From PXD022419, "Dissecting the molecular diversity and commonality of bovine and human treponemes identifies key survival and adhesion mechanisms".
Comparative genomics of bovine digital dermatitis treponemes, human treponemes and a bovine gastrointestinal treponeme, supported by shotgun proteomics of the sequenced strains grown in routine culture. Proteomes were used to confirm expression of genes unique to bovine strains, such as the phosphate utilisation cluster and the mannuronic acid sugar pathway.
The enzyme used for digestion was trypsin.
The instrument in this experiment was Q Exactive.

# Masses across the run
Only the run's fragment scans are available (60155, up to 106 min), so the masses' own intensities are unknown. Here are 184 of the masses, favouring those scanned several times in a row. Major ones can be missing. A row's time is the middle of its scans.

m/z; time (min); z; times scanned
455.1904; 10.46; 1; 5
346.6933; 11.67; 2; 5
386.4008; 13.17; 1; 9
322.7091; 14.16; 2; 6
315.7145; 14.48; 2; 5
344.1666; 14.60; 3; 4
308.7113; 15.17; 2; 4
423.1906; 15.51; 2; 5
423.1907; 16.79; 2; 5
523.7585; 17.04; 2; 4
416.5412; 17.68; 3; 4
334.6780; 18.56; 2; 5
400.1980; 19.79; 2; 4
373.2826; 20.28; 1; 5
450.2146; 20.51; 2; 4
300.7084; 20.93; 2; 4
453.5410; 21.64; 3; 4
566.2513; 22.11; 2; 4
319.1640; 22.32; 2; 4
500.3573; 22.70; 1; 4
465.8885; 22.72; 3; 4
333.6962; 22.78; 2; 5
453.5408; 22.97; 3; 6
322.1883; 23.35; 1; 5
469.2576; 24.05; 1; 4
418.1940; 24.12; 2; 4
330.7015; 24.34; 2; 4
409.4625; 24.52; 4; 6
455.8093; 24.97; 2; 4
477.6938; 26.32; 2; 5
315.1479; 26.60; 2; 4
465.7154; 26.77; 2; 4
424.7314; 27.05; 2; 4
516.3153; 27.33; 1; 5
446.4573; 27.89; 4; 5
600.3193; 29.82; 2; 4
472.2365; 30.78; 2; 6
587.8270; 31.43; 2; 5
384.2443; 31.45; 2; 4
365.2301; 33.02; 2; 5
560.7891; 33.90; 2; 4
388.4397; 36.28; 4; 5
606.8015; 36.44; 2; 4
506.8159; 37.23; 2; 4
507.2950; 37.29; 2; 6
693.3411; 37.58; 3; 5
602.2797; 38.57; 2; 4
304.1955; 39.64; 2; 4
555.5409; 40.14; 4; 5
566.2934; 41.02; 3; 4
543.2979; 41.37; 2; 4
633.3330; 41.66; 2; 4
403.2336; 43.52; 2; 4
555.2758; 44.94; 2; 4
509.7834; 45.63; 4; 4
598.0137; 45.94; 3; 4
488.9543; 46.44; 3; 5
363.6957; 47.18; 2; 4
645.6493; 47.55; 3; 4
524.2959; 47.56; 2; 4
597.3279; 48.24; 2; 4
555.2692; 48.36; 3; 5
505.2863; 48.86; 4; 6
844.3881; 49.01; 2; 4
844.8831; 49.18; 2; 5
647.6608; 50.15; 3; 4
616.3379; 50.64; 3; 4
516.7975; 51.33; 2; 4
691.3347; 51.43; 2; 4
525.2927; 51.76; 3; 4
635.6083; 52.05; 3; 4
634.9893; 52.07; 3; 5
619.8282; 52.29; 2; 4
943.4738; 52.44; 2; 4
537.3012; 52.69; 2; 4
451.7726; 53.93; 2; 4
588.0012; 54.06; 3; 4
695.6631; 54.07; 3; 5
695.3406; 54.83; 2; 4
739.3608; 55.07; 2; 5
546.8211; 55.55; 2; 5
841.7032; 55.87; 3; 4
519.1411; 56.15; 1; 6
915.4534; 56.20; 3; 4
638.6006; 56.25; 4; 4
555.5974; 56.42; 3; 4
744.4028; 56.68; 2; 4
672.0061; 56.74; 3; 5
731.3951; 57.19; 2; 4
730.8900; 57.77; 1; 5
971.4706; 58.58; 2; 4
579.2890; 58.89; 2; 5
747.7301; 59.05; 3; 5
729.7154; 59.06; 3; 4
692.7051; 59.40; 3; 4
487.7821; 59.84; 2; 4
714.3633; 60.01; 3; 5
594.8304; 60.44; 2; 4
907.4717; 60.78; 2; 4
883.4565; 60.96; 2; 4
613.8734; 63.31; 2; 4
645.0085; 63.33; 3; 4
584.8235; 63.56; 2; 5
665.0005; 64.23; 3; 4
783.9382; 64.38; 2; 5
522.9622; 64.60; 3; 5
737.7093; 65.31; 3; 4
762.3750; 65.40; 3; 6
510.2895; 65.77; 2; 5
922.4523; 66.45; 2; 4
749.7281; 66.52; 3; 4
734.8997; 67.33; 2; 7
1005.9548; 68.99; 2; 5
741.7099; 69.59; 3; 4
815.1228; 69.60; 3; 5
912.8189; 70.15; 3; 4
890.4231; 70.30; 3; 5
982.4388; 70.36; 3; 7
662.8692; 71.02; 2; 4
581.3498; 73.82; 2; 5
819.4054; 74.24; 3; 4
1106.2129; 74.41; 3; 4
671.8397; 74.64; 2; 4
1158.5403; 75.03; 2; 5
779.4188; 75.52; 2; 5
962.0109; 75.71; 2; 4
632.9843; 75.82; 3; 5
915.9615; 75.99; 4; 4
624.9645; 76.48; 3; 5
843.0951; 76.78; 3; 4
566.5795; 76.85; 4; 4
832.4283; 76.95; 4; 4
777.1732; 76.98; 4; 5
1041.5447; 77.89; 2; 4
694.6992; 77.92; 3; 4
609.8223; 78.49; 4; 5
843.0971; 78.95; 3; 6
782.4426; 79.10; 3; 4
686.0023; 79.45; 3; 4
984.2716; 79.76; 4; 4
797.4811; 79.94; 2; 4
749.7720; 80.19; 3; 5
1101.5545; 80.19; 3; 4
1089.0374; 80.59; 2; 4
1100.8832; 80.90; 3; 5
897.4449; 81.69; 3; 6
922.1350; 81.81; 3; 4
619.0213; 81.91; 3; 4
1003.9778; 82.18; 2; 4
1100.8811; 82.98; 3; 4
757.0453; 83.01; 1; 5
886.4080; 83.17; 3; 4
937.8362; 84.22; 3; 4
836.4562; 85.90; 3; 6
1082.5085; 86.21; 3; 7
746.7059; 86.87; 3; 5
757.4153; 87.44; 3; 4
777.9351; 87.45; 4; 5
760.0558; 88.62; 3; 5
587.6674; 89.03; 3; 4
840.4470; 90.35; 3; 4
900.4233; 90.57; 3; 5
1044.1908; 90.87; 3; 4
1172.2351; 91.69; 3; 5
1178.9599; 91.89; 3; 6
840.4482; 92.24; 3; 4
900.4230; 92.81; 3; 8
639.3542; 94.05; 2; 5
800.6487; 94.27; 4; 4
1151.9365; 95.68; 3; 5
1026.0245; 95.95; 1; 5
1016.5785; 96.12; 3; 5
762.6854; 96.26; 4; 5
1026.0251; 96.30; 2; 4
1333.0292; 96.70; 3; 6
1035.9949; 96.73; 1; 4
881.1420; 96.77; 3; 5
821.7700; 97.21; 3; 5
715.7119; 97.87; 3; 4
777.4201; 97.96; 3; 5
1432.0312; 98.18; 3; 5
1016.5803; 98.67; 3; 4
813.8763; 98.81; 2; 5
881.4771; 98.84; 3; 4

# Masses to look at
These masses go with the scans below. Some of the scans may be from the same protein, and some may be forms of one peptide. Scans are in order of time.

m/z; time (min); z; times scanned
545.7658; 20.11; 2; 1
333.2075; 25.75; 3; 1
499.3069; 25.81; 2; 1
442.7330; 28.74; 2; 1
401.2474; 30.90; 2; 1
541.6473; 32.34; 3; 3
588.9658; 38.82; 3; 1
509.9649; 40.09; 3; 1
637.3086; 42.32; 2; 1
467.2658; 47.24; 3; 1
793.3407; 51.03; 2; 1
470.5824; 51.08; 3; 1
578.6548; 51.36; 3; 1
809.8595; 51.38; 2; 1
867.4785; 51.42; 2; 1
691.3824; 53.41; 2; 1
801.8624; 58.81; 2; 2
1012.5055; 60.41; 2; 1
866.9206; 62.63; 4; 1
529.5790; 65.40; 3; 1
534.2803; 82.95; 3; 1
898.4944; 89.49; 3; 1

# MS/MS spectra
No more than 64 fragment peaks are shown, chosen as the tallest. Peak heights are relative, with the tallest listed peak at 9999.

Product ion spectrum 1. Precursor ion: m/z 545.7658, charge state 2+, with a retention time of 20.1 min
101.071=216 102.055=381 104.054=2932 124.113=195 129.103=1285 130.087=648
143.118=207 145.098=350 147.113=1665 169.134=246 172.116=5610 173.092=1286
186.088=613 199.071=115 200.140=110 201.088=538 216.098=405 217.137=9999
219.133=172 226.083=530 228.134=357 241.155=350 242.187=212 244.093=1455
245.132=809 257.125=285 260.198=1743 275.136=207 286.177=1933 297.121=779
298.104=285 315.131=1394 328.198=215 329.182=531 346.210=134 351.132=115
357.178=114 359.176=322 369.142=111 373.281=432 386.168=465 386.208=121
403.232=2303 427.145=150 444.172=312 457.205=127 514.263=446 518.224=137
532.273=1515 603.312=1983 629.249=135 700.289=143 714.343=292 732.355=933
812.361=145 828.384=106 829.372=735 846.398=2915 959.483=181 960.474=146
Annotation: 147.113 = y1 +K | 346.210 = y3 +QA | 403.232 = y4 +G | 532.273 = y5 +E | 603.312 = y6 +A | 732.355 = y7 +E | 846.398 = y8 +N | 959.483 = y9 +I | 245.132 = b2 +MI | 359.176 = b3 +N | 129.103 = y1-H2O | 130.087 = y1-NH3 | 200.140 = y2-H2O | 328.198 = y3-H2O | 329.182 = y3-NH3 | 386.208 = y4-NH3 | 514.263 = y5-H2O | 714.343 = y7-H2O | 828.384 = y8-H2O | 829.372 = y8-NH3 | 217.137 = a2 | 173.092 = int. EA-CO | 186.088 = int. GQ | 201.088 = int. EA | 216.098 = int. NE-CO | 226.083 = int. NE-H2O | 228.134 = int. IN | 244.093 = int. NE | 257.125 = int. GQA | 297.121 = int. NEA-H2O | 315.131 = int. NEA | 357.178 = int. INE | 386.168 = int. AEGQ | 444.172 = int. NEAE | 101.071 = Imm-Q | 102.055 = Imm-E | 104.054 = Imm-M
Suggested sequence: MINEAEGQAK
Estimated confidence: very high
Other candidates: none
Source protein: Paraslipin (FUT82_15250, A0A0B7GXI6, Treponema phagedenis)

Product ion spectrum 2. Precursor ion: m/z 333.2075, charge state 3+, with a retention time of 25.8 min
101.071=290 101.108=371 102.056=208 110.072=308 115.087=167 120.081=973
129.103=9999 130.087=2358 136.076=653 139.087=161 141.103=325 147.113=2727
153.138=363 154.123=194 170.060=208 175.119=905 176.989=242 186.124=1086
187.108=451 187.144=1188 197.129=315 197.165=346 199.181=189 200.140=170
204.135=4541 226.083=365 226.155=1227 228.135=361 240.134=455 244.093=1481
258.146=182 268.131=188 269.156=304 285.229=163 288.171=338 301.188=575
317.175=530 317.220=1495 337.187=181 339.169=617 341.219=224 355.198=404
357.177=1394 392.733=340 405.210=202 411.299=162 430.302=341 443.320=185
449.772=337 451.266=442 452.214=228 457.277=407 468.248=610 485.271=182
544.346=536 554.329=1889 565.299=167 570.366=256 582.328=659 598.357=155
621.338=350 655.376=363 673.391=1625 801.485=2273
Annotation: 147.113 = y1 +K | 204.135 = y2 +G | 317.220 = y3 +L | 430.302 = y4 +L | 544.346 = y5 +N | 673.391 = y6 +E | 801.485 = y7 +K | 449.772 = y8²⁺ +P | 197.129 = b2 +VP | 129.103 = y1-H2O | 130.087 = y1-NH3 | 186.124 = y2-H2O | 187.108 = y2-NH3 | 655.376 = y6-H2O | 392.733 = y7-NH3²⁺ | 337.187 = int. PKE-H2O | 339.169 = int. ENL-H2O | 341.219 = int. NLL | 355.198 = int. PKE | 357.177 = int. ENL | 485.271 = int. KENL | 582.328 = int. PKENL | 101.108 = Imm-K | 102.056 = Imm-E
Suggested sequence: VPKENLLGK
Estimated confidence: very high
Other candidates: none
Source protein: Cyclohex-1-ene-1-carbonyl-CoA dehydrogenase (FUT82_13575, A0A0B7GZ80, Treponema phagedenis)

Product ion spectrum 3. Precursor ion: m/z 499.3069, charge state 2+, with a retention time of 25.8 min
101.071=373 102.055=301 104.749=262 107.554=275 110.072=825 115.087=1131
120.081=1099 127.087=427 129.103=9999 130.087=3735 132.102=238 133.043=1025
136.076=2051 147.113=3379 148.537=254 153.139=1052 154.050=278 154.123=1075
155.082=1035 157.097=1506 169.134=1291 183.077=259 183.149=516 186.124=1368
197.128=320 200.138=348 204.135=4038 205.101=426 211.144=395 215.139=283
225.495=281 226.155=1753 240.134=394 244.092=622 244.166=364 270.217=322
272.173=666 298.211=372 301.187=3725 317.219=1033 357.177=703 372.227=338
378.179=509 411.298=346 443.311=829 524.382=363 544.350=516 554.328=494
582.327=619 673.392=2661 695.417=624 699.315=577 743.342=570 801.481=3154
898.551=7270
The same neutral mass as scan 2, in a different charge state and at about the same time. The peaks in common include that scan's b2, y1, y2, y3, y5, y6 and y7.
Annotation: 147.113 = y1 +K | 204.135 = y2 +G | 317.219 = y3 +L | 544.350 = y5 +NL | 673.392 = y6 +E | 801.481 = y7 +K | 898.551 = y8 +P | 197.128 = b2 +VP | 129.103 = y1-H2O | 130.087 = y1-NH3 | 186.124 = y2-H2O | 169.134 = a2 | 357.177 = int. ENL | 582.327 = int. PKENL | 102.055 = Imm-E
Suggested sequence: VPKENLLGK
Estimated confidence: very high
Other candidates: none
Source protein: Cyclohex-1-ene-1-carbonyl-CoA dehydrogenase (FUT82_13575, A0A0B7GZ80, Treponema phagedenis)

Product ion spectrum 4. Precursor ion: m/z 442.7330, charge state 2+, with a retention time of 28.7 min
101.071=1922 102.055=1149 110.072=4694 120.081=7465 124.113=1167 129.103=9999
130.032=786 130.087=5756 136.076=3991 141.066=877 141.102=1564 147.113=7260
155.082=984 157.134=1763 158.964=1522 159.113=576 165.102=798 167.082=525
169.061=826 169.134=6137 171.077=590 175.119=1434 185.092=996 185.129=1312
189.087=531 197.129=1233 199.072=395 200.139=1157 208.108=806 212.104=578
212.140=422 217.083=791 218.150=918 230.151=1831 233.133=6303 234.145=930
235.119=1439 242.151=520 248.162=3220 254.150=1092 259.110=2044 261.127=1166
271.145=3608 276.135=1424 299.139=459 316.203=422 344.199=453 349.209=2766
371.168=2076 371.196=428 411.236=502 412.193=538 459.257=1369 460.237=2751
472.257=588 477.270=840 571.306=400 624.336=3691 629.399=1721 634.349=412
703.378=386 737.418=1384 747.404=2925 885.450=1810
Annotation: 147.113 = y1 +K | 248.162 = y2 +T | 349.209 = y3 +T | 477.270 = y4 +Q | 624.336 = y5 +F | 737.418 = y6 +L | 261.127 = b2 +M[Oxidation]L | 129.103 = y1-H2O | 130.087 = y1-NH3 | 230.151 = y2-H2O | 459.257 = y4-H2O | 460.237 = y4-NH3 | 197.129 = b2-CH4SO | 344.199 = b3-CH4SO | 472.257 = b4-CH4SO | 233.133 = a2 | 101.071 = Imm-Q | 120.081 = Imm-F
Suggested sequence: M[Oxidation]LFQTTK
Estimated confidence: very high
Other candidates: none
Source protein: Cyclohex-1-ene-1-carbonyl-CoA dehydrogenase (FUT82_13575, A0A0B7GZ80, Treponema phagedenis)

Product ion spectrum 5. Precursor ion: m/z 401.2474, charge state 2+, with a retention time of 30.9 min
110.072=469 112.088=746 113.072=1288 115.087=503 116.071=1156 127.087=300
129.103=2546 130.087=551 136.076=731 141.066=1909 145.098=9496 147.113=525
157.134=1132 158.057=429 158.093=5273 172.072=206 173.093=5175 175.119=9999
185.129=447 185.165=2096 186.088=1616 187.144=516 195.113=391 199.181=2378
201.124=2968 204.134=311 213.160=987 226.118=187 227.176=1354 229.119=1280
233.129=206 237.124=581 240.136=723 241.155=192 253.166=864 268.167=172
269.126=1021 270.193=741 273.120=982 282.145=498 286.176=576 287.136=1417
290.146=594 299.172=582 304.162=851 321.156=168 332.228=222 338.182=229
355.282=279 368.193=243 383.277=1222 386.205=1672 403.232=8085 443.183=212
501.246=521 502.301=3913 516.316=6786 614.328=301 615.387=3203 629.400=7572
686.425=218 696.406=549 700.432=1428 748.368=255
Annotation: 175.119 = y1 +R | 304.162 = y2 +E | 403.232 = y3 +V | 516.316 = y4 +I | 629.400 = y5 +L | 700.432 = y6 +A | 173.093 = b2 +TA | 286.176 = b3 +L | 158.093 = y1-NH3 | 287.136 = y2-NH3 | 386.205 = y3-NH3 | 268.167 = b3-H2O | 145.098 = a2 | 157.134 = int. AL-CO | 185.129 = int. AL | 185.165 = int. IV-CO | 199.181 = int. LI-CO | 201.124 = int. VE-CO | 213.160 = int. IV | 227.176 = int. LI | 229.119 = int. VE | 112.088 = Imm-R-NH3
Suggested sequence: TALIVER
Estimated confidence: very high
Other candidates: none
Source protein: Paraslipin (FUT82_15250, A0A0B7GXI6, Treponema phagedenis)
Probably mixed in: NALVIDR, charge 2, m/z 400.74; its peaks: 186.088 = b2 | 290.146 = y2 | 299.172 = b3 | 502.301 = y4 | 615.387 = y5 | 686.425 = y6

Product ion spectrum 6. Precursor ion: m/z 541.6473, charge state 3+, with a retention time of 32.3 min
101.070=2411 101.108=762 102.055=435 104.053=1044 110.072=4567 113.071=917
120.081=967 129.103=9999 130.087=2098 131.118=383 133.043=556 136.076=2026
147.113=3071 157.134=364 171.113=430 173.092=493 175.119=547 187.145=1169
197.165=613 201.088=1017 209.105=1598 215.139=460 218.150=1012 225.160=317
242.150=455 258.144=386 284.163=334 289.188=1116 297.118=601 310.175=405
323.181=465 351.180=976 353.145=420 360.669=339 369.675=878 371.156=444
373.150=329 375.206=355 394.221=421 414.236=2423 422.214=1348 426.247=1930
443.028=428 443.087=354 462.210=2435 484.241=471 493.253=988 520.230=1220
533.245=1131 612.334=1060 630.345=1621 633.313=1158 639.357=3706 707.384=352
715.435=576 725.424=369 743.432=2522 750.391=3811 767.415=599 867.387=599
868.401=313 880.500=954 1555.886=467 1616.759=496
Annotation: 147.113 = y1 +K | 218.150 = y2 +A | 289.188 = y3 +A | 426.247 = y4 +H | 639.357 = y7 +GGV | 767.415 = y8 +Q | 880.500 = y9 +L | 630.345 = b6 | 743.432 = b7 +L | 129.103 = y1-H2O | 130.087 = y1-NH3 | 750.391 = y8-NH3 | 225.160 = b2-NH3 | 612.334 = b6-H2O | 725.424 = b7-H2O | 101.108 = a1 | 715.435 = a7 | 351.180 = int. GGVH | 101.070 = Imm-Q | 102.055 = Imm-E | 110.072 = Imm-H
Suggested sequence: KIAESTLLQGGVHAAK
Estimated confidence: very high
Other candidates: none
Source protein: Paraslipin (FUT82_15250, A0A0B7GXI6, Treponema phagedenis)

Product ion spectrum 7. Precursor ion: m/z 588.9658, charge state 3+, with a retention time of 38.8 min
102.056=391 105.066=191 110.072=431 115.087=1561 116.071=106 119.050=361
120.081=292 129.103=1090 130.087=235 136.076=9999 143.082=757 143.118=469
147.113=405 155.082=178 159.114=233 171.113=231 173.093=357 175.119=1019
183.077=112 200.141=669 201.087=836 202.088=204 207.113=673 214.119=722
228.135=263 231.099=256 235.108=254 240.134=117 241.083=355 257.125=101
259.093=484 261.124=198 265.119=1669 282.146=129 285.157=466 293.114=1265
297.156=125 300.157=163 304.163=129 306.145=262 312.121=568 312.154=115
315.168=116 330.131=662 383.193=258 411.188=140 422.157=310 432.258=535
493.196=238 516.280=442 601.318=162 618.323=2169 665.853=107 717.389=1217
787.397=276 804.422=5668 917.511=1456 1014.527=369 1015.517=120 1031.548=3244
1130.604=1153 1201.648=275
Annotation: 175.119 = y1 +R | 304.163 = y2 +E | 432.258 = y3 +K | 618.323 = y5 +GE | 717.389 = y6 +V | 804.422 = y7 +S | 917.511 = y8 +I | 1031.548 = y9 +N | 516.280 = y9²⁺ | 1201.648 = y11 +AV | 665.853 = y12²⁺ +E | 143.082 = b2 +AA | 306.145 = b3 +Y | 787.397 = y7-NH3 | 1014.527 = y9-NH3 | 115.087 = a2 | 143.118 = int. AV-CO | 171.113 = int. AV | 173.093 = int. EA-CO | 183.077 = int. EA-H2O | 200.141 = int. NI-CO | 201.087 = int. EA | 207.113 = int. AY-CO | 214.119 = int. VN | 228.135 = int. NI | 231.099 = int. EE-CO | 235.108 = int. AY | 241.083 = int. EE-H2O | 259.093 = int. EE | 265.119 = int. YE-CO | 282.146 = int. EAV-H2O | 285.157 = int. AVN | 293.114 = int. YE | 297.156 = int. NIS-H2O | 300.157 = int. EAV | 312.121 = int. EEA-H2O | 315.168 = int. NIS | 330.131 = int. EEA | 422.157 = int. YEE | 493.196 = int. AYEE | 102.056 = Imm-E | 136.076 = Imm-Y
Suggested sequence: AAYEEAVNISVGEKER
Estimated confidence: very high
Other candidates: none
Source protein: Paraslipin (FUT82_15250, A0A0B7GXI6, Treponema phagedenis)

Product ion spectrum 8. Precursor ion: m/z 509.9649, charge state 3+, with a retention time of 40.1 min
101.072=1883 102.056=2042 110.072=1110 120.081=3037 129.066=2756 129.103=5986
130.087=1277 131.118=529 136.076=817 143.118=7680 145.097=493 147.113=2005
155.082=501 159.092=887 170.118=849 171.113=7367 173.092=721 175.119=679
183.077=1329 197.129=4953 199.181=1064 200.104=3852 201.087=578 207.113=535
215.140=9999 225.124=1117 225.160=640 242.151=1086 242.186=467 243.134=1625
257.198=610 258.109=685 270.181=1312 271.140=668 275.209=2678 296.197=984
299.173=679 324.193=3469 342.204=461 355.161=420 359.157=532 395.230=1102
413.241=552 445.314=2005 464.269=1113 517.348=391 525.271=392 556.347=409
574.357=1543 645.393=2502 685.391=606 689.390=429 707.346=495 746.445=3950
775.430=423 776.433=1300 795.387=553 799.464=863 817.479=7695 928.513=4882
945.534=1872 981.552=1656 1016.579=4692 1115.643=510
Annotation: 147.113 = y1 +K | 275.209 = y2 +K | 445.314 = y4 +GI | 574.357 = y5 +E | 645.393 = y6 +A | 746.445 = y7 +T | 817.479 = y8 +A | 945.534 = y9 +Q | 1016.579 = y10 +A | 1115.643 = y11 +V | 243.134 = b2 +EI | 342.204 = b3 +V | 413.241 = b4 +A | 129.103 = y1-H2O | 130.087 = y1-NH3 | 257.198 = y2-H2O | 556.347 = y5-H2O | 799.464 = y8-H2O | 928.513 = y9-NH3 | 464.269 = y9-H2O²⁺ | 225.124 = b2-H2O | 324.193 = b3-H2O | 395.230 = b4-H2O | 102.056 = a1 | 215.140 = a2 | 143.118 = int. VA-CO | 145.097 = int. AT-CO | 155.082 = int. AT-H2O | 171.113 = int. VA | 173.092 = int. AT | 183.077 = int. AE-H2O | 200.104 = int. AQ | 201.087 = int. AE | 242.151 = int. AVA | 242.186 = int. IK | 258.109 = int. AEG | 270.181 = int. VAV | 271.140 = int. AQA | 299.173 = int. VAQ | 359.157 = int. TAEG | 101.072 = Imm-Q
Suggested sequence: EIVAVAQATAEGIKK
Estimated confidence: very high
Other candidates: none
Source protein: Paraslipin (FUT82_15250, A0A0B7GXI6, Treponema phagedenis)

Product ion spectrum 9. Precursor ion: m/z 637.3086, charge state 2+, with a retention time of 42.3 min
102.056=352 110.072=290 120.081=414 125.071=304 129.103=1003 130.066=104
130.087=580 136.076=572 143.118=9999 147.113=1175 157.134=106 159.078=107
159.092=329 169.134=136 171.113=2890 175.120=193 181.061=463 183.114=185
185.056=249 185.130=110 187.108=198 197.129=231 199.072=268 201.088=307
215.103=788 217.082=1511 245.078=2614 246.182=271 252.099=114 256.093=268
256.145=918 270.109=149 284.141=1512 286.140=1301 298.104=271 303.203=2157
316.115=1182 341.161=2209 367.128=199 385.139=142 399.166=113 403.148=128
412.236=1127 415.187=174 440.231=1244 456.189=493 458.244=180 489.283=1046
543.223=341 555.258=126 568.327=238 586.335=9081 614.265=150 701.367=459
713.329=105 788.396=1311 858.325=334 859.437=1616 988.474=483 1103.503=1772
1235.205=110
Annotation: 147.113 = y1 +K | 246.182 = y2 +V | 303.203 = y3 +G | 489.283 = y4 +W | 586.335 = y5 +P | 701.367 = y6 +D | 788.396 = y7 +S | 859.437 = y8 +A | 988.474 = y9 +E | 1103.503 = y10 +D | 171.113 = b2 +AV | 286.140 = b3 +D | 415.187 = b4 +E | 129.103 = y1-H2O | 130.087 = y1-NH3 | 143.118 = a2 | 159.078 = int. AS | 187.108 = int. VD-CO | 201.088 = int. EA | 215.103 = int. VD | 217.082 = int. DE-CO | 245.078 = int. DE | 256.145 = int. PW-CO | 284.141 = int. PW | 298.104 = int. DEA-H2O | 316.115 = int. DEA | 341.161 = int. PWG | 399.166 = int. DPW | 403.148 = int. DEAS | 440.231 = int. PWGV | 456.189 = int. DPWG | 102.056 = Imm-E | 159.092 = Imm-W
Suggested sequence: AVDEASDPWGVK
Estimated confidence: very high
Other candidates: none
Source protein: Paraslipin (FUT82_15250, A0A0B7GXI6, Treponema phagedenis)

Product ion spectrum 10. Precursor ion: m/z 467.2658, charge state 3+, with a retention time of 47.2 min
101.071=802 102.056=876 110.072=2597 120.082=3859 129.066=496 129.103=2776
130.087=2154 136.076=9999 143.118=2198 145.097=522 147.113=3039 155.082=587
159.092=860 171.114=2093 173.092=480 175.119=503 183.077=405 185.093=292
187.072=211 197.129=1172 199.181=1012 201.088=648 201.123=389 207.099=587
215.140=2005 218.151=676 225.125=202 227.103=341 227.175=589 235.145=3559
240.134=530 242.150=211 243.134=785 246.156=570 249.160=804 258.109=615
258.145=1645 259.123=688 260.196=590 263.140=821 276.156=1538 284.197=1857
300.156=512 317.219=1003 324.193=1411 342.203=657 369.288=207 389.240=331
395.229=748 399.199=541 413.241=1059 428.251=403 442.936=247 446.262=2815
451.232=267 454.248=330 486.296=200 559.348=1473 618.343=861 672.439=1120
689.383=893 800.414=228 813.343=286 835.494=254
Compared with scan 8, this peptide measures about 128.10 Da lighter. The peaks in common include scan 8's b2, b3, b4 and y1. Shifted by that mass: that scan's y4 to 317.219 (y3 here), y5 to 446.262 (y4 here), y7 to 618.343 (y6 here), y8 to 689.383 (y7 here).
Annotation: 147.113 = y1 +K | 260.196 = y2 +I | 317.219 = y3 +G | 446.262 = y4 +E | 618.343 = y6 +TA | 689.383 = y7 +A | 243.134 = b2 +EI | 342.203 = b3 +V | 413.241 = b4 +A | 129.103 = y1-H2O | 130.087 = y1-NH3 | 428.251 = y4-H2O | 800.414 = y8-NH3 | 225.125 = b2-H2O | 324.193 = b3-H2O | 395.229 = b4-H2O | 102.056 = a1 | 215.140 = a2 | 242.150 = int. AVA | 258.109 = int. AEG | 284.197 = int. IVA | 300.156 = int. EGI | 101.071 = Imm-Q
Suggested sequence: EIVAVAQATAEGIK
Estimated confidence: very high
Other candidates: none
Source protein: Paraslipin (FUT82_15250, A0A0B7GXI6, Treponema phagedenis)

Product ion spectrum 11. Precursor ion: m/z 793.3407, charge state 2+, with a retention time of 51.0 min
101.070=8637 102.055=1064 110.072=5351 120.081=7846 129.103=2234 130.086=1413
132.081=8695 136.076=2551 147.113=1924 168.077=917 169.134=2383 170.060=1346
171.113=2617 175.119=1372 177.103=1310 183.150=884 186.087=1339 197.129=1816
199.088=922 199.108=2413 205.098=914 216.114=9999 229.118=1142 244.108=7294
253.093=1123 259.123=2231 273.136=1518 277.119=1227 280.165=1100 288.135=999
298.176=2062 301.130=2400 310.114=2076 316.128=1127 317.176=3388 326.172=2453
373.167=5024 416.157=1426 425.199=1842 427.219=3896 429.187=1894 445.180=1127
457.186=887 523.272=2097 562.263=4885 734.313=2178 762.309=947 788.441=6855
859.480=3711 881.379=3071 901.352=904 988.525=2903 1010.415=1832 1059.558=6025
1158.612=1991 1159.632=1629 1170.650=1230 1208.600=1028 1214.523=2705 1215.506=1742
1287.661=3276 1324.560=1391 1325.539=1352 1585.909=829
Annotation: 147.113 = y1 +K | 425.199 = y3 +YD | 562.263 = y4 +H | 734.313 = y6 +GD | 881.379 = y7 +F | 1010.415 = y8 +E | 1214.523 = y10 +GF | 244.108 = b2 +GW | 429.187 = b4 +QG | 1324.560 = b11 | 129.103 = y1-H2O | 130.086 = y1-NH3 | 1325.539 = y11-NH3 | 216.114 = a2 | 310.114 = int. GDH | 416.157 = int. DHY | 457.186 = int. FGDH | 101.070 = Imm-Q | 102.055 = Imm-E | 110.072 = Imm-H | 120.081 = Imm-F | 136.076 = Imm-Y
Suggested sequence: GWQGFEFGDHYDK
Estimated confidence: very high
Other candidates: none
Source protein: Cyclohex-1-ene-1-carbonyl-CoA dehydrogenase (FUT82_13575, A0A0B7GZ80, Treponema phagedenis)
Probably mixed in: TPVEVAEAPGFVVNR, charge 2, m/z 792.93; its peaks: 175.119 = y1 | 199.108 = b2 | 298.176 = b3 | 427.219 = b4 | 788.441 = y7 | 859.480 = y8 | 988.525 = y9 | 1059.558 = y10

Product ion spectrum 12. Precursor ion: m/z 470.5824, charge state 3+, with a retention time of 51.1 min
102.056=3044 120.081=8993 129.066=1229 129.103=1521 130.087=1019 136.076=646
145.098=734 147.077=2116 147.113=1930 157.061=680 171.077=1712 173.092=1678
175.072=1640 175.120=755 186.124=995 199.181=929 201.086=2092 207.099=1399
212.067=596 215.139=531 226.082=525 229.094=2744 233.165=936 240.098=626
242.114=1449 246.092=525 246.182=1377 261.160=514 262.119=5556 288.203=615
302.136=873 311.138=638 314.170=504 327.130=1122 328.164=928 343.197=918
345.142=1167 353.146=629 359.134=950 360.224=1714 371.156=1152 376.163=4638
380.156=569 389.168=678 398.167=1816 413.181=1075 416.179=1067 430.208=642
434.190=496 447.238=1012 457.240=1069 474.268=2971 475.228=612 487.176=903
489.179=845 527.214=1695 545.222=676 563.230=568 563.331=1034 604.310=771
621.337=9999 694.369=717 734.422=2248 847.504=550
Annotation: 147.113 = y1 +K | 246.182 = y2 +V | 360.224 = y3 +N | 474.268 = y4 +N | 621.337 = y5 +F | 734.422 = y6 +I | 847.504 = y7 +L | 175.072 = b2 +SS | 434.190 = b5 +STA | 563.230 = b6 +E | 129.103 = y1-H2O | 130.087 = y1-NH3 | 343.197 = y3-NH3 | 457.240 = y4-NH3 | 604.310 = y5-NH3 | 157.061 = b2-H2O | 345.142 = b4-H2O | 416.179 = b5-H2O | 545.222 = b6-H2O | 147.077 = a2 | 145.098 = int. TA-CO | 173.092 = int. TA | 201.086 = int. AE | 229.094 = int. NN | 233.165 = int. IF-CO | 261.160 = int. IF | 262.119 = int. FN | 302.136 = int. TAE | 314.170 = int. AEL | 328.164 = int. NNV | 376.163 = int. FNN | 389.168 = int. STAE | 475.228 = int. FNNV | 102.056 = Imm-E | 120.081 = Imm-F
Suggested sequence: SSSTAELIFNNVK
Estimated confidence: very high
Other candidates: none
Source protein: Cyclohex-1-ene-1-carbonyl-CoA dehydrogenase (FUT82_13575, A0A0B7GZ80, Treponema phagedenis)

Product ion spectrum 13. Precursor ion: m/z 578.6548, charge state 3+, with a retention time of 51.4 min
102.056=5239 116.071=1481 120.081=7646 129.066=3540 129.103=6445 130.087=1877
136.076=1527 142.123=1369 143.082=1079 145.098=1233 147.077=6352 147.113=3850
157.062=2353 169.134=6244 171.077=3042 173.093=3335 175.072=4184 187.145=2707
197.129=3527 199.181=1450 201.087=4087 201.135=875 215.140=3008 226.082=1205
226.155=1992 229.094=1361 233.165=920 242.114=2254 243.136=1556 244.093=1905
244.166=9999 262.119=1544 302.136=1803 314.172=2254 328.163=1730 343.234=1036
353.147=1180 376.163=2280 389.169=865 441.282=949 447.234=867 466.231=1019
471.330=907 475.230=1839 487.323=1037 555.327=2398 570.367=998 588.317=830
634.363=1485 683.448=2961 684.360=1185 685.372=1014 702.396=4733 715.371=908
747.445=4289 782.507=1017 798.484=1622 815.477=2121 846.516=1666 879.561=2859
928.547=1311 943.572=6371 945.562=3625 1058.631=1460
Against scan 12, the neutral mass is about 324.22 Da heavier. The peaks in common include scan 12's b2 and y1. Moved by the same mass: that scan's y4 to 798.484 (y7 here), y5 to 945.562 (y8 here), y6 to 1058.631 (y9 here).
Annotation: 147.113 = y1 +K | 244.166 = y2 +P | 343.234 = y3 +V | 471.330 = y4 +K | 798.484 = y7 +NNV | 945.562 = y8 +F | 1058.631 = y9 +I | 175.072 = b2 +SS | 129.103 = y1-H2O | 130.087 = y1-NH3 | 226.155 = y2-H2O | 157.062 = b2-H2O | 244.093 = b3-H2O | 147.077 = a2 | 302.136 = int. TAE | 314.172 = int. AEL | 328.163 = int. NNV | 376.163 = int. FNN | 389.169 = int. STAE | 441.282 = int. NVKV | 475.230 = int. FNNV | 102.056 = Imm-E | 120.081 = Imm-F
Suggested sequence: SSSTAELIFNNVKVPK
Estimated confidence: very high
Other candidates: none
Source protein: Cyclohex-1-ene-1-carbonyl-CoA dehydrogenase (FUT82_13575, A0A0B7GZ80, Treponema phagedenis)
Probably mixed in: LTPVLM[Oxidation]VGALK, charge 2, m/z 579.35; its peaks: 215.140 = b2 | 487.323 = y5 | 634.363 = y6 | 747.445 = y7 | 846.516 = y8 | 943.572 = y9

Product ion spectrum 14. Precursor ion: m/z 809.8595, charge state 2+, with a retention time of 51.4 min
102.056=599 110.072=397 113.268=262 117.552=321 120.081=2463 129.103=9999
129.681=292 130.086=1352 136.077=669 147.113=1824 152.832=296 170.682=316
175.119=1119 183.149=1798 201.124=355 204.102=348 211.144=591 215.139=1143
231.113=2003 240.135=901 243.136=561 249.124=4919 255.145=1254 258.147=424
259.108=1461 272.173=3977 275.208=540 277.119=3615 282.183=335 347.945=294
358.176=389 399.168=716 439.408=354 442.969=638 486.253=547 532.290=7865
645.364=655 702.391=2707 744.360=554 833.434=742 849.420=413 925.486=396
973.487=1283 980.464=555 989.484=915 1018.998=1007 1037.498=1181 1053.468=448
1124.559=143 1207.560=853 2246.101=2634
Annotation: 175.119 = y1 +R | 272.173 = y2 +P | 532.290 = y4 +PY | 645.364 = y5 +L | 702.391 = y6 +G | 833.434 = y7 +M | 980.464 = y8 +M[Oxidation] | 1037.498 = y9 +G | 277.119 = b2 +EF | 255.145 = y2-NH3 | 1207.560 = y11-CH4SO | 259.108 = b2-H2O | 102.056 = a1 | 249.124 = a2 | 183.149 = int. LP-CO | 211.144 = int. LP | 358.176 = int. PYP | 120.081 = Imm-F | 136.077 = Imm-Y
Suggested sequence: EFASM[Oxidation]GM[Oxidation]MGLPYPR
Estimated confidence: high
Other candidates: EFASM[Oxidation]GMM[Oxidation]GLPYPR - very low
Source protein: Cyclohex-1-ene-1-carbonyl-CoA dehydrogenase (FUT82_13575, A0A0B7GZ80, Treponema phagedenis)

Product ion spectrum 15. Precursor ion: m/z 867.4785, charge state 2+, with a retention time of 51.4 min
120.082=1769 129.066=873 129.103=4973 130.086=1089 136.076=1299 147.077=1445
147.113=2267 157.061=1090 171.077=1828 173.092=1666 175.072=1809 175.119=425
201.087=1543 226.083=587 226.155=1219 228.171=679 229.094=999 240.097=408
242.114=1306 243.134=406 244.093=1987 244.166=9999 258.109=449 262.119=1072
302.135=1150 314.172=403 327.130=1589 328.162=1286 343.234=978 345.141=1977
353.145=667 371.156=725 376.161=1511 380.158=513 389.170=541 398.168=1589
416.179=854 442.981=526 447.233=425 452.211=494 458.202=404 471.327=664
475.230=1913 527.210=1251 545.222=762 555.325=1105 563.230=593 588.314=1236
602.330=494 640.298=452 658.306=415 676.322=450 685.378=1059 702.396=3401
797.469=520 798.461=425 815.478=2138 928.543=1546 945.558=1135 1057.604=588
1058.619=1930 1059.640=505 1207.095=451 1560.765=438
The same neutral mass as scan 13, at another charge and at about the same time. Shared peaks include that scan's b2, y1, y2, y3, y4 and y8.
Annotation: 147.113 = y1 +K | 244.166 = y2 +P | 343.234 = y3 +V | 471.327 = y4 +K | 945.558 = y8 | 175.072 = b2 +SS | 563.230 = b6 | 676.322 = b7 +L | 129.103 = y1-H2O | 130.086 = y1-NH3 | 226.155 = y2-H2O | 157.061 = b2-H2O | 244.093 = b3-H2O | 345.141 = b4-H2O | 416.179 = b5-H2O | 545.222 = b6-H2O | 658.306 = b7-H2O | 147.077 = a2 | 173.092 = int. TA | 201.087 = int. AE | 228.171 = int. VK | 229.094 = int. NN | 243.134 = int. EL | 262.119 = int. FN | 302.135 = int. TAE | 314.172 = int. AEL | 328.162 = int. NNV | 376.161 = int. FNN | 389.170 = int. STAE | 475.230 = int. FNNV | 120.082 = Imm-F
Suggested sequence: SSSTAELIFNNVKVPK
Estimated confidence: very high
Other candidates: none
Source protein: Cyclohex-1-ene-1-carbonyl-CoA dehydrogenase (FUT82_13575, A0A0B7GZ80, Treponema phagedenis)

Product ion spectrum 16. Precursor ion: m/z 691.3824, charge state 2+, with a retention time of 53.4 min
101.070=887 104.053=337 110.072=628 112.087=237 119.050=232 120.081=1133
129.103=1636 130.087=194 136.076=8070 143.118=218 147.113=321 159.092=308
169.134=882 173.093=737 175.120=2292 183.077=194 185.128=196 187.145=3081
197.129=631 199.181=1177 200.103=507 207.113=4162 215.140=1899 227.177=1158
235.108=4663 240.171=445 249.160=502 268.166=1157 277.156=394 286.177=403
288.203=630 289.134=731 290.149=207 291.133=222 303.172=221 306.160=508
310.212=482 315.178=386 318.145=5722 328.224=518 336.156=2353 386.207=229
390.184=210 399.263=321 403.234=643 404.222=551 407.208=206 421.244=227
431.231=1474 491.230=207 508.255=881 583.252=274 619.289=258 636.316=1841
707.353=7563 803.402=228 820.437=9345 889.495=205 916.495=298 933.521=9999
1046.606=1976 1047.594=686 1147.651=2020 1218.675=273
Annotation: 175.120 = y1 +R | 306.160 = y2 +M | 407.208 = y3 +T | 508.255 = y4 +T | 636.316 = y5 +Q | 707.353 = y6 +A | 820.437 = y7 +L | 933.521 = y8 +L | 1046.606 = y9 +I | 1147.651 = y10 +T | 235.108 = b2 +YA | 336.156 = b3 +T | 289.134 = y2-NH3 | 390.184 = y3-NH3 | 491.230 = y4-NH3 | 619.289 = y5-NH3 | 916.495 = y8-NH3 | 318.145 = b3-H2O | 431.231 = b4-H2O | 207.113 = a2 | 173.093 = int. AT | 185.128 = int. LA | 187.145 = int. TI-CO | 197.129 = int. TI-H2O | 199.181 = int. IL-CO | 200.103 = int. AQ | 215.140 = int. TI | 227.177 = int. IL | 268.166 = int. ATI-H2O | 286.177 = int. ATI | 310.212 = int. TIL-H2O | 328.224 = int. TIL | 399.263 = int. ATIL | 101.070 = Imm-Q | 104.053 = Imm-M | 112.087 = Imm-R-NH3 | 136.076 = Imm-Y
Suggested sequence: YATILLAQTTMR
Estimated confidence: very high
Other candidates: none
Source protein: Paraslipin (FUT82_15250, A0A0B7GXI6, Treponema phagedenis)

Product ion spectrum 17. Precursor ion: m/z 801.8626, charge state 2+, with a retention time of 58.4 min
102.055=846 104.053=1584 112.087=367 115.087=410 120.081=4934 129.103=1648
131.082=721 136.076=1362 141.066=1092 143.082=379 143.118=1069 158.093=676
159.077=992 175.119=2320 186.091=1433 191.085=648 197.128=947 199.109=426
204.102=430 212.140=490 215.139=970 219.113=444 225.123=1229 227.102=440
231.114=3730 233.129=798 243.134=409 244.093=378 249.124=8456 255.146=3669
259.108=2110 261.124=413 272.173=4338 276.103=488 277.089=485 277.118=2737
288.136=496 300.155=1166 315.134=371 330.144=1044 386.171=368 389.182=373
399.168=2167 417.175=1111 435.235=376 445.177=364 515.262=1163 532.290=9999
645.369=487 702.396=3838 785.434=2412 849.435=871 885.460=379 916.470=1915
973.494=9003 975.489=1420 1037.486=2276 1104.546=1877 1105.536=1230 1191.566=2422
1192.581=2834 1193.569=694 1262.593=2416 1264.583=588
Compared with scan 14, this peptide measures about 15.99 Da lighter. Recurring here: that scan's b2, y1, y2, y4, y5, y6 and y9.
Annotation: 175.119 = y1 +R | 272.173 = y2 +P | 435.235 = y3 +Y | 532.290 = y4 +P | 645.369 = y5 +L | 702.396 = y6 +G | 849.435 = y7 +M[Oxidation] | 1037.486 = y9 +GM | 277.118 = b2 +EF | 158.093 = y1-NH3 | 255.146 = y2-NH3 | 515.262 = y4-NH3 | 785.434 = y7-CH4SO | 916.470 = y8-CH4SO | 973.494 = y9-CH4SO | 1191.566 = y11-CH4SO | 259.108 = b2-H2O | 330.144 = b3-H2O | 417.175 = b4-H2O | 102.055 = a1 | 249.124 = a2 | 131.082 = int. AS-CO | 141.066 = int. AS-H2O | 159.077 = int. AS | 219.113 = int. FA | 233.129 = int. PY-CO | 261.124 = int. PY | 276.103 = int. SMG | 104.053 = Imm-M | 112.087 = Imm-R-NH3 | 120.081 = Imm-F | 136.076 = Imm-Y
Suggested sequence: EFASMGMM[Oxidation]GLPYPR
Estimated confidence: high
Other candidates: EFASMGM[Oxidation]MGLPYPR - very low
Source protein: Cyclohex-1-ene-1-carbonyl-CoA dehydrogenase (FUT82_13575, A0A0B7GZ80, Treponema phagedenis)

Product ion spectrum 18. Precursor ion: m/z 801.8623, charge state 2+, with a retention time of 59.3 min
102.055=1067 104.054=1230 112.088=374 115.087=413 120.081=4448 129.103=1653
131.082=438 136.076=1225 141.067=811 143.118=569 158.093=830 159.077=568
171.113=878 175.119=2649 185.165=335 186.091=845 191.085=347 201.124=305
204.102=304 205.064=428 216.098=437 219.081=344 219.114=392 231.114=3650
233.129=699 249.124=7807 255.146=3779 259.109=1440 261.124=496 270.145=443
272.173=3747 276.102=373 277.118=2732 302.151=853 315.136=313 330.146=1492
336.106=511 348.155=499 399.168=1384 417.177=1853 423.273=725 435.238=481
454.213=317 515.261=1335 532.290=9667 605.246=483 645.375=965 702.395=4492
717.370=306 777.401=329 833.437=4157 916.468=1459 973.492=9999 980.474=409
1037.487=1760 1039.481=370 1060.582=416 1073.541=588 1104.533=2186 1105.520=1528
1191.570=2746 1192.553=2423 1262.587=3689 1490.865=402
Same precursor as scan 17. A modification may sit on another residue here, which would move the fragments between the two sites. The peaks in common include that scan's b2, y1, y2, y3, y4, y5, y6 and y9.
Annotation: 175.119 = y1 +R | 272.173 = y2 +P | 435.238 = y3 +Y | 532.290 = y4 +P | 645.375 = y5 +L | 702.395 = y6 +G | 833.437 = y7 +M | 980.474 = y8 +M[Oxidation] | 1037.487 = y9 +G | 277.118 = b2 +EF | 348.155 = b3 +A | 158.093 = y1-NH3 | 255.146 = y2-NH3 | 515.261 = y4-NH3 | 916.468 = y8-CH4SO | 973.492 = y9-CH4SO | 1104.533 = y10-CH4SO | 1191.570 = y11-CH4SO | 259.109 = b2-H2O | 330.146 = b3-H2O | 417.177 = b4-H2O | 605.246 = b6-H2O | 102.055 = a1 | 249.124 = a2 | 131.082 = int. AS-CO | 141.067 = int. AS-H2O | 143.118 = int. GL-CO | 159.077 = int. AS | 171.113 = int. GL | 191.085 = int. SM-CO | 205.064 = int. GM[Oxidation] | 219.081 = int. SM | 219.114 = int. FA | 233.129 = int. PY-CO | 261.124 = int. PY | 276.102 = int. SMG | 302.151 = int. MGL | 336.106 = int. MGM[Oxidation] | 104.054 = Imm-M | 112.088 = Imm-R-NH3 | 120.081 = Imm-F | 136.076 = Imm-Y
Suggested sequence: EFASMGM[Oxidation]MGLPYPR
Estimated confidence: very high
Other candidates: none
Source protein: Cyclohex-1-ene-1-carbonyl-CoA dehydrogenase (FUT82_13575, A0A0B7GZ80, Treponema phagedenis)

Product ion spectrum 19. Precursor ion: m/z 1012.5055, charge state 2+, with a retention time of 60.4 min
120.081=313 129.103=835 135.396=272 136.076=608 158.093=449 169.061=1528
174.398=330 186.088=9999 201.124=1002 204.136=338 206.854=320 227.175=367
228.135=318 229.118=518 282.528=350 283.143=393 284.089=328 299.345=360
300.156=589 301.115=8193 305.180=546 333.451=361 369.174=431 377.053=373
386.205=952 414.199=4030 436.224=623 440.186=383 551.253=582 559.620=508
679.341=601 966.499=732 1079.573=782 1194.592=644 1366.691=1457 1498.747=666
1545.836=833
Annotation: 204.136 = y2 +GK | 305.180 = y3 +T | 436.224 = y4 +M | 551.253 = y5 +D | 679.341 = y6 +K | 966.499 = y9 +SSI | 1079.573 = y10 +L | 1194.592 = y11 +D | 1366.691 = y13 +TA | 186.088 = b2 +NA | 301.115 = b3 +D | 414.199 = b4 +I | 129.103 = y1-H2O | 169.061 = b2-NH3 | 284.089 = b3-NH3 | 158.093 = a2 | 386.205 = a4 | 201.124 = int. LS | 227.175 = int. II | 229.118 = int. DI | 300.156 = int. ADI
Suggested sequence: NADIIMTADLSSIKDMTGK
Estimated confidence: very high
Other candidates: none
Source protein: Paraslipin (FUT82_15250, A0A0B7GXI6, Treponema phagedenis)

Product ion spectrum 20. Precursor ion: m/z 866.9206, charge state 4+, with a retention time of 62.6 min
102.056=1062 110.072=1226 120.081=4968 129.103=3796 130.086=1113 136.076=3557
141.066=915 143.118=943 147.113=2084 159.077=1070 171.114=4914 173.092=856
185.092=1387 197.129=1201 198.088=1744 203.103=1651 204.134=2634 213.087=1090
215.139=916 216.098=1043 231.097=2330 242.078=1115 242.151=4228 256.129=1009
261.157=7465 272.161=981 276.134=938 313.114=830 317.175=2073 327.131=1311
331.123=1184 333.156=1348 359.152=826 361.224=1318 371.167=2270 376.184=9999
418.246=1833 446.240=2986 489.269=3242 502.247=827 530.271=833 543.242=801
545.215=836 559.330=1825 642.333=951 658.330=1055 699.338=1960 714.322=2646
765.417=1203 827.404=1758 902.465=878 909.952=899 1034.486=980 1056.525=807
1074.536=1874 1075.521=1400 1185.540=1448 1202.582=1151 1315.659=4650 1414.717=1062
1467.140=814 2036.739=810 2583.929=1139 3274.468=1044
Annotation: 147.113 = y1 +K | 204.134 = y2 +G | 261.157 = y3 +G | 376.184 = y4 +N[Deamidated] | 489.269 = y5 +L | 765.417 = y7 +YI | 902.465 = y8 +H | 1074.536 = y10 +GD | 1202.582 = y11 +Q | 1315.659 = y12 +L | 658.330 = y12²⁺ | 171.114 = b2 +IG | 242.151 = b3 +A | 446.240 = b5 +FG | 559.330 = b6 +L | 129.103 = y1-H2O | 130.086 = y1-NH3 | 359.152 = y4-NH3 | 1056.525 = y10-H2O | 143.118 = a2 | 418.246 = a5 | 141.066 = int. GT-H2O | 159.077 = int. GT | 173.092 = int. TA | 185.092 = int. TT-H2O | 197.129 = int. LT-H2O | 198.088 = int. AGS-H2O | 203.103 = int. TT | 213.087 = int. TE-H2O | 215.139 = int. LT | 216.098 = int. AGS | 231.097 = int. TE | 272.161 = int. GLT | 276.134 = int. GAF | 331.123 = int. AGSD | 333.156 = int. GAFG | 102.056 = Imm-E | 110.072 = Imm-H | 120.081 = Imm-F | 136.076 = Imm-Y
Suggested sequence: IGAFGLTEENAGSDAGGTETTAVLQGDHYILN[Deamidated]GGK
Estimated confidence: high
Other candidates: none
Source protein: Cyclohex-1-ene-1-carbonyl-CoA dehydrogenase (FUT82_13575, A0A0B7GZ80, Treponema phagedenis)

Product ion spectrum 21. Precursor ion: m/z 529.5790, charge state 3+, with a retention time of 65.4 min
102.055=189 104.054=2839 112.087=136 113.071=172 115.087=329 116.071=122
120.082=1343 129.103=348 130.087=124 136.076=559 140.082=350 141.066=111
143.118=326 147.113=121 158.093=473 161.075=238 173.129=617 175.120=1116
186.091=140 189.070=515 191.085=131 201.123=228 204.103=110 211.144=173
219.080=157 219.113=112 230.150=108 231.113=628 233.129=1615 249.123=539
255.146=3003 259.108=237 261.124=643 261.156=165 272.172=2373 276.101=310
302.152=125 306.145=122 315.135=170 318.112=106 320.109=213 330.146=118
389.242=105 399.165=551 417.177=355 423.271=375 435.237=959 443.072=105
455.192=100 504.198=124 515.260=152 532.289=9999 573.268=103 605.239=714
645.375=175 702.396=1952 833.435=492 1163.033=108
Relative to scan 18, the neutral mass is about 15.99 Da lighter. Recurring here: that scan's y1, y2, y3, y4, y5, y6 and y7.
Annotation: 175.120 = y1 +R | 272.172 = y2 +P | 435.237 = y3 +Y | 532.289 = y4 +P | 645.375 = y5 +L | 702.396 = y6 +G | 833.435 = y7 +M | 158.093 = y1-NH3 | 255.146 = y2-NH3 | 515.260 = y4-NH3 | 259.108 = b2-H2O | 330.146 = b3-H2O | 417.177 = b4-H2O | 605.239 = b6-H2O | 102.055 = a1 | 249.123 = a2 | 161.075 = int. MG-CO | 189.070 = int. MG | 191.085 = int. SM-CO | 211.144 = int. LP | 219.080 = int. SM | 219.113 = int. FA | 233.129 = int. PY-CO | 261.124 = int. PY | 276.101 = int. SMG | 302.152 = int. MGL | 306.145 = int. FAS | 320.109 = int. MGM | 104.054 = Imm-M | 112.087 = Imm-R-NH3 | 120.082 = Imm-F | 136.076 = Imm-Y
Suggested sequence: EFASMGMMGLPYPR
Estimated confidence: very high
Other candidates: none
Source protein: Cyclohex-1-ene-1-carbonyl-CoA dehydrogenase (FUT82_13575, A0A0B7GZ80, Treponema phagedenis)

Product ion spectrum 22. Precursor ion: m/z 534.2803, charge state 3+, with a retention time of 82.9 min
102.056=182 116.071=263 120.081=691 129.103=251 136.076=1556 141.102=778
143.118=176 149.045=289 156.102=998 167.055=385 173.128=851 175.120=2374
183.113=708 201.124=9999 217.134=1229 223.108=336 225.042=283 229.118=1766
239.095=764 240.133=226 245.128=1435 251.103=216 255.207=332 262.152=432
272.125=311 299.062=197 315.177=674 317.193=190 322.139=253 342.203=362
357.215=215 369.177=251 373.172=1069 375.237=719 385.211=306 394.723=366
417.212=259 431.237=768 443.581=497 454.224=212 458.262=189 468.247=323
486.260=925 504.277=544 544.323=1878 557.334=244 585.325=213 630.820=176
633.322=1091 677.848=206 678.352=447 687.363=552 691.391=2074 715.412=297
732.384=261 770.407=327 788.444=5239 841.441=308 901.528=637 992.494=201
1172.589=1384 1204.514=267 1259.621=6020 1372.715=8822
Annotation: -
Suggested sequence: no confident match

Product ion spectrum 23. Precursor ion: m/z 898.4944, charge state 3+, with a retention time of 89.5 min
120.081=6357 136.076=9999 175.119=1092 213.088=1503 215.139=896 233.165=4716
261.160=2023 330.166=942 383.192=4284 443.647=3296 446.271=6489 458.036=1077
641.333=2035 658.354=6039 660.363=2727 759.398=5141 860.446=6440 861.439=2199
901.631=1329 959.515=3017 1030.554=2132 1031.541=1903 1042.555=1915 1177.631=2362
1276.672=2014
Annotation: 175.119 = y1 +R | 446.271 = y4 +IGT | 658.354 = y6 +PD | 759.398 = y7 +T | 860.446 = y8 +T | 959.515 = y9 +V | 1030.554 = y10 +A | 1177.631 = y11 +F | 1276.672 = y12 +V | 261.160 = b2 +IF | 660.363 = b6 | 1042.555 = b10 | 641.333 = y6-NH3 | 233.165 = a2 | 213.088 = int. PD | 215.139 = int. IT | 383.192 = int. PVAD | 120.081 = Imm-F | 136.076 = Imm-Y
Suggested sequence: IFITNAPVADIYVVFAVTTPDIGTR
Estimated confidence: very high
Other candidates: none
Source protein: Cyclohex-1-ene-1-carbonyl-CoA dehydrogenase (FUT82_13575, A0A0B7GZ80, Treponema phagedenis)

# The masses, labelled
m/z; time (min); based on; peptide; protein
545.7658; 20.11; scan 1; MINEAEGQAK; Paraslipin (A0A0B7GXI6)
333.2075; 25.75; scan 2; VPKENLLGK; Cyclohex-1-ene-1-carbonyl-CoA dehydrogenase (A0A0B7GZ80)
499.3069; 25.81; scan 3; VPKENLLGK; Cyclohex-1-ene-1-carbonyl-CoA dehydrogenase (A0A0B7GZ80)
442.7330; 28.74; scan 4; M[Oxidation]LFQTTK; Cyclohex-1-ene-1-carbonyl-CoA dehydrogenase (A0A0B7GZ80)
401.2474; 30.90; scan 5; TALIVER; Paraslipin (A0A0B7GXI6)
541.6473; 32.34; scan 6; KIAESTLLQGGVHAAK; Paraslipin (A0A0B7GXI6)
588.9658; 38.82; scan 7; AAYEEAVNISVGEKER; Paraslipin (A0A0B7GXI6)
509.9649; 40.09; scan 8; EIVAVAQATAEGIKK; Paraslipin (A0A0B7GXI6)
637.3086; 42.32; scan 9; AVDEASDPWGVK; Paraslipin (A0A0B7GXI6)
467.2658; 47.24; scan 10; EIVAVAQATAEGIK; Paraslipin (A0A0B7GXI6)
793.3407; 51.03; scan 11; GWQGFEFGDHYDK; Cyclohex-1-ene-1-carbonyl-CoA dehydrogenase (A0A0B7GZ80)
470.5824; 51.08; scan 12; SSSTAELIFNNVK; Cyclohex-1-ene-1-carbonyl-CoA dehydrogenase (A0A0B7GZ80)
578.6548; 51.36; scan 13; SSSTAELIFNNVKVPK; Cyclohex-1-ene-1-carbonyl-CoA dehydrogenase (A0A0B7GZ80)
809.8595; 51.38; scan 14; EFASM[Oxidation]GM[Oxidation]MGLPYPR (site uncertain); Cyclohex-1-ene-1-carbonyl-CoA dehydrogenase (A0A0B7GZ80)
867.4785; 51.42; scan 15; SSSTAELIFNNVKVPK; Cyclohex-1-ene-1-carbonyl-CoA dehydrogenase (A0A0B7GZ80)
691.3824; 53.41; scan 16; YATILLAQTTMR; Paraslipin (A0A0B7GXI6)
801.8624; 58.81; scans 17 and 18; EFASMGM[Oxidation]MGLPYPR; Cyclohex-1-ene-1-carbonyl-CoA dehydrogenase (A0A0B7GZ80)
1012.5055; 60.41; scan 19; NADIIMTADLSSIKDMTGK; Paraslipin (A0A0B7GXI6)
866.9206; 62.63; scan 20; IGAFGLTEENAGSDAGGTETTAVLQGDHYILN[Deamidated]GGK; Cyclohex-1-ene-1-carbonyl-CoA dehydrogenase (A0A0B7GZ80)
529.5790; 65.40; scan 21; EFASMGMMGLPYPR; Cyclohex-1-ene-1-carbonyl-CoA dehydrogenase (A0A0B7GZ80)
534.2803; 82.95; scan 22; unknown; -
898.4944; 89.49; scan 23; IFITNAPVADIYVVFAVTTPDIGTR; Cyclohex-1-ene-1-carbonyl-CoA dehydrogenase (A0A0B7GZ80)

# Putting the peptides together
- Scans 1, 5, 6, 7, 8, 9, 10, 16 and 19: 9 peptides of Paraslipin (FUT82_15250, A0A0B7GXI6, Treponema phagedenis). These scans cover residues 37-43, 116-127, 152-163, 212-267 and 284-302 of its 315 residues.
- Scans 2, 3, 4, 11, 12, 13, 14, 15, 17, 18, 20, 21 and 23: 8 peptides of Cyclohex-1-ene-1-carbonyl-CoA dehydrogenase (FUT82_13575, A0A0B7GZ80, Treponema phagedenis). These scans cover residues 1-7, 44-57, 120-179, 189-201 and 206-227 of its 643 residues.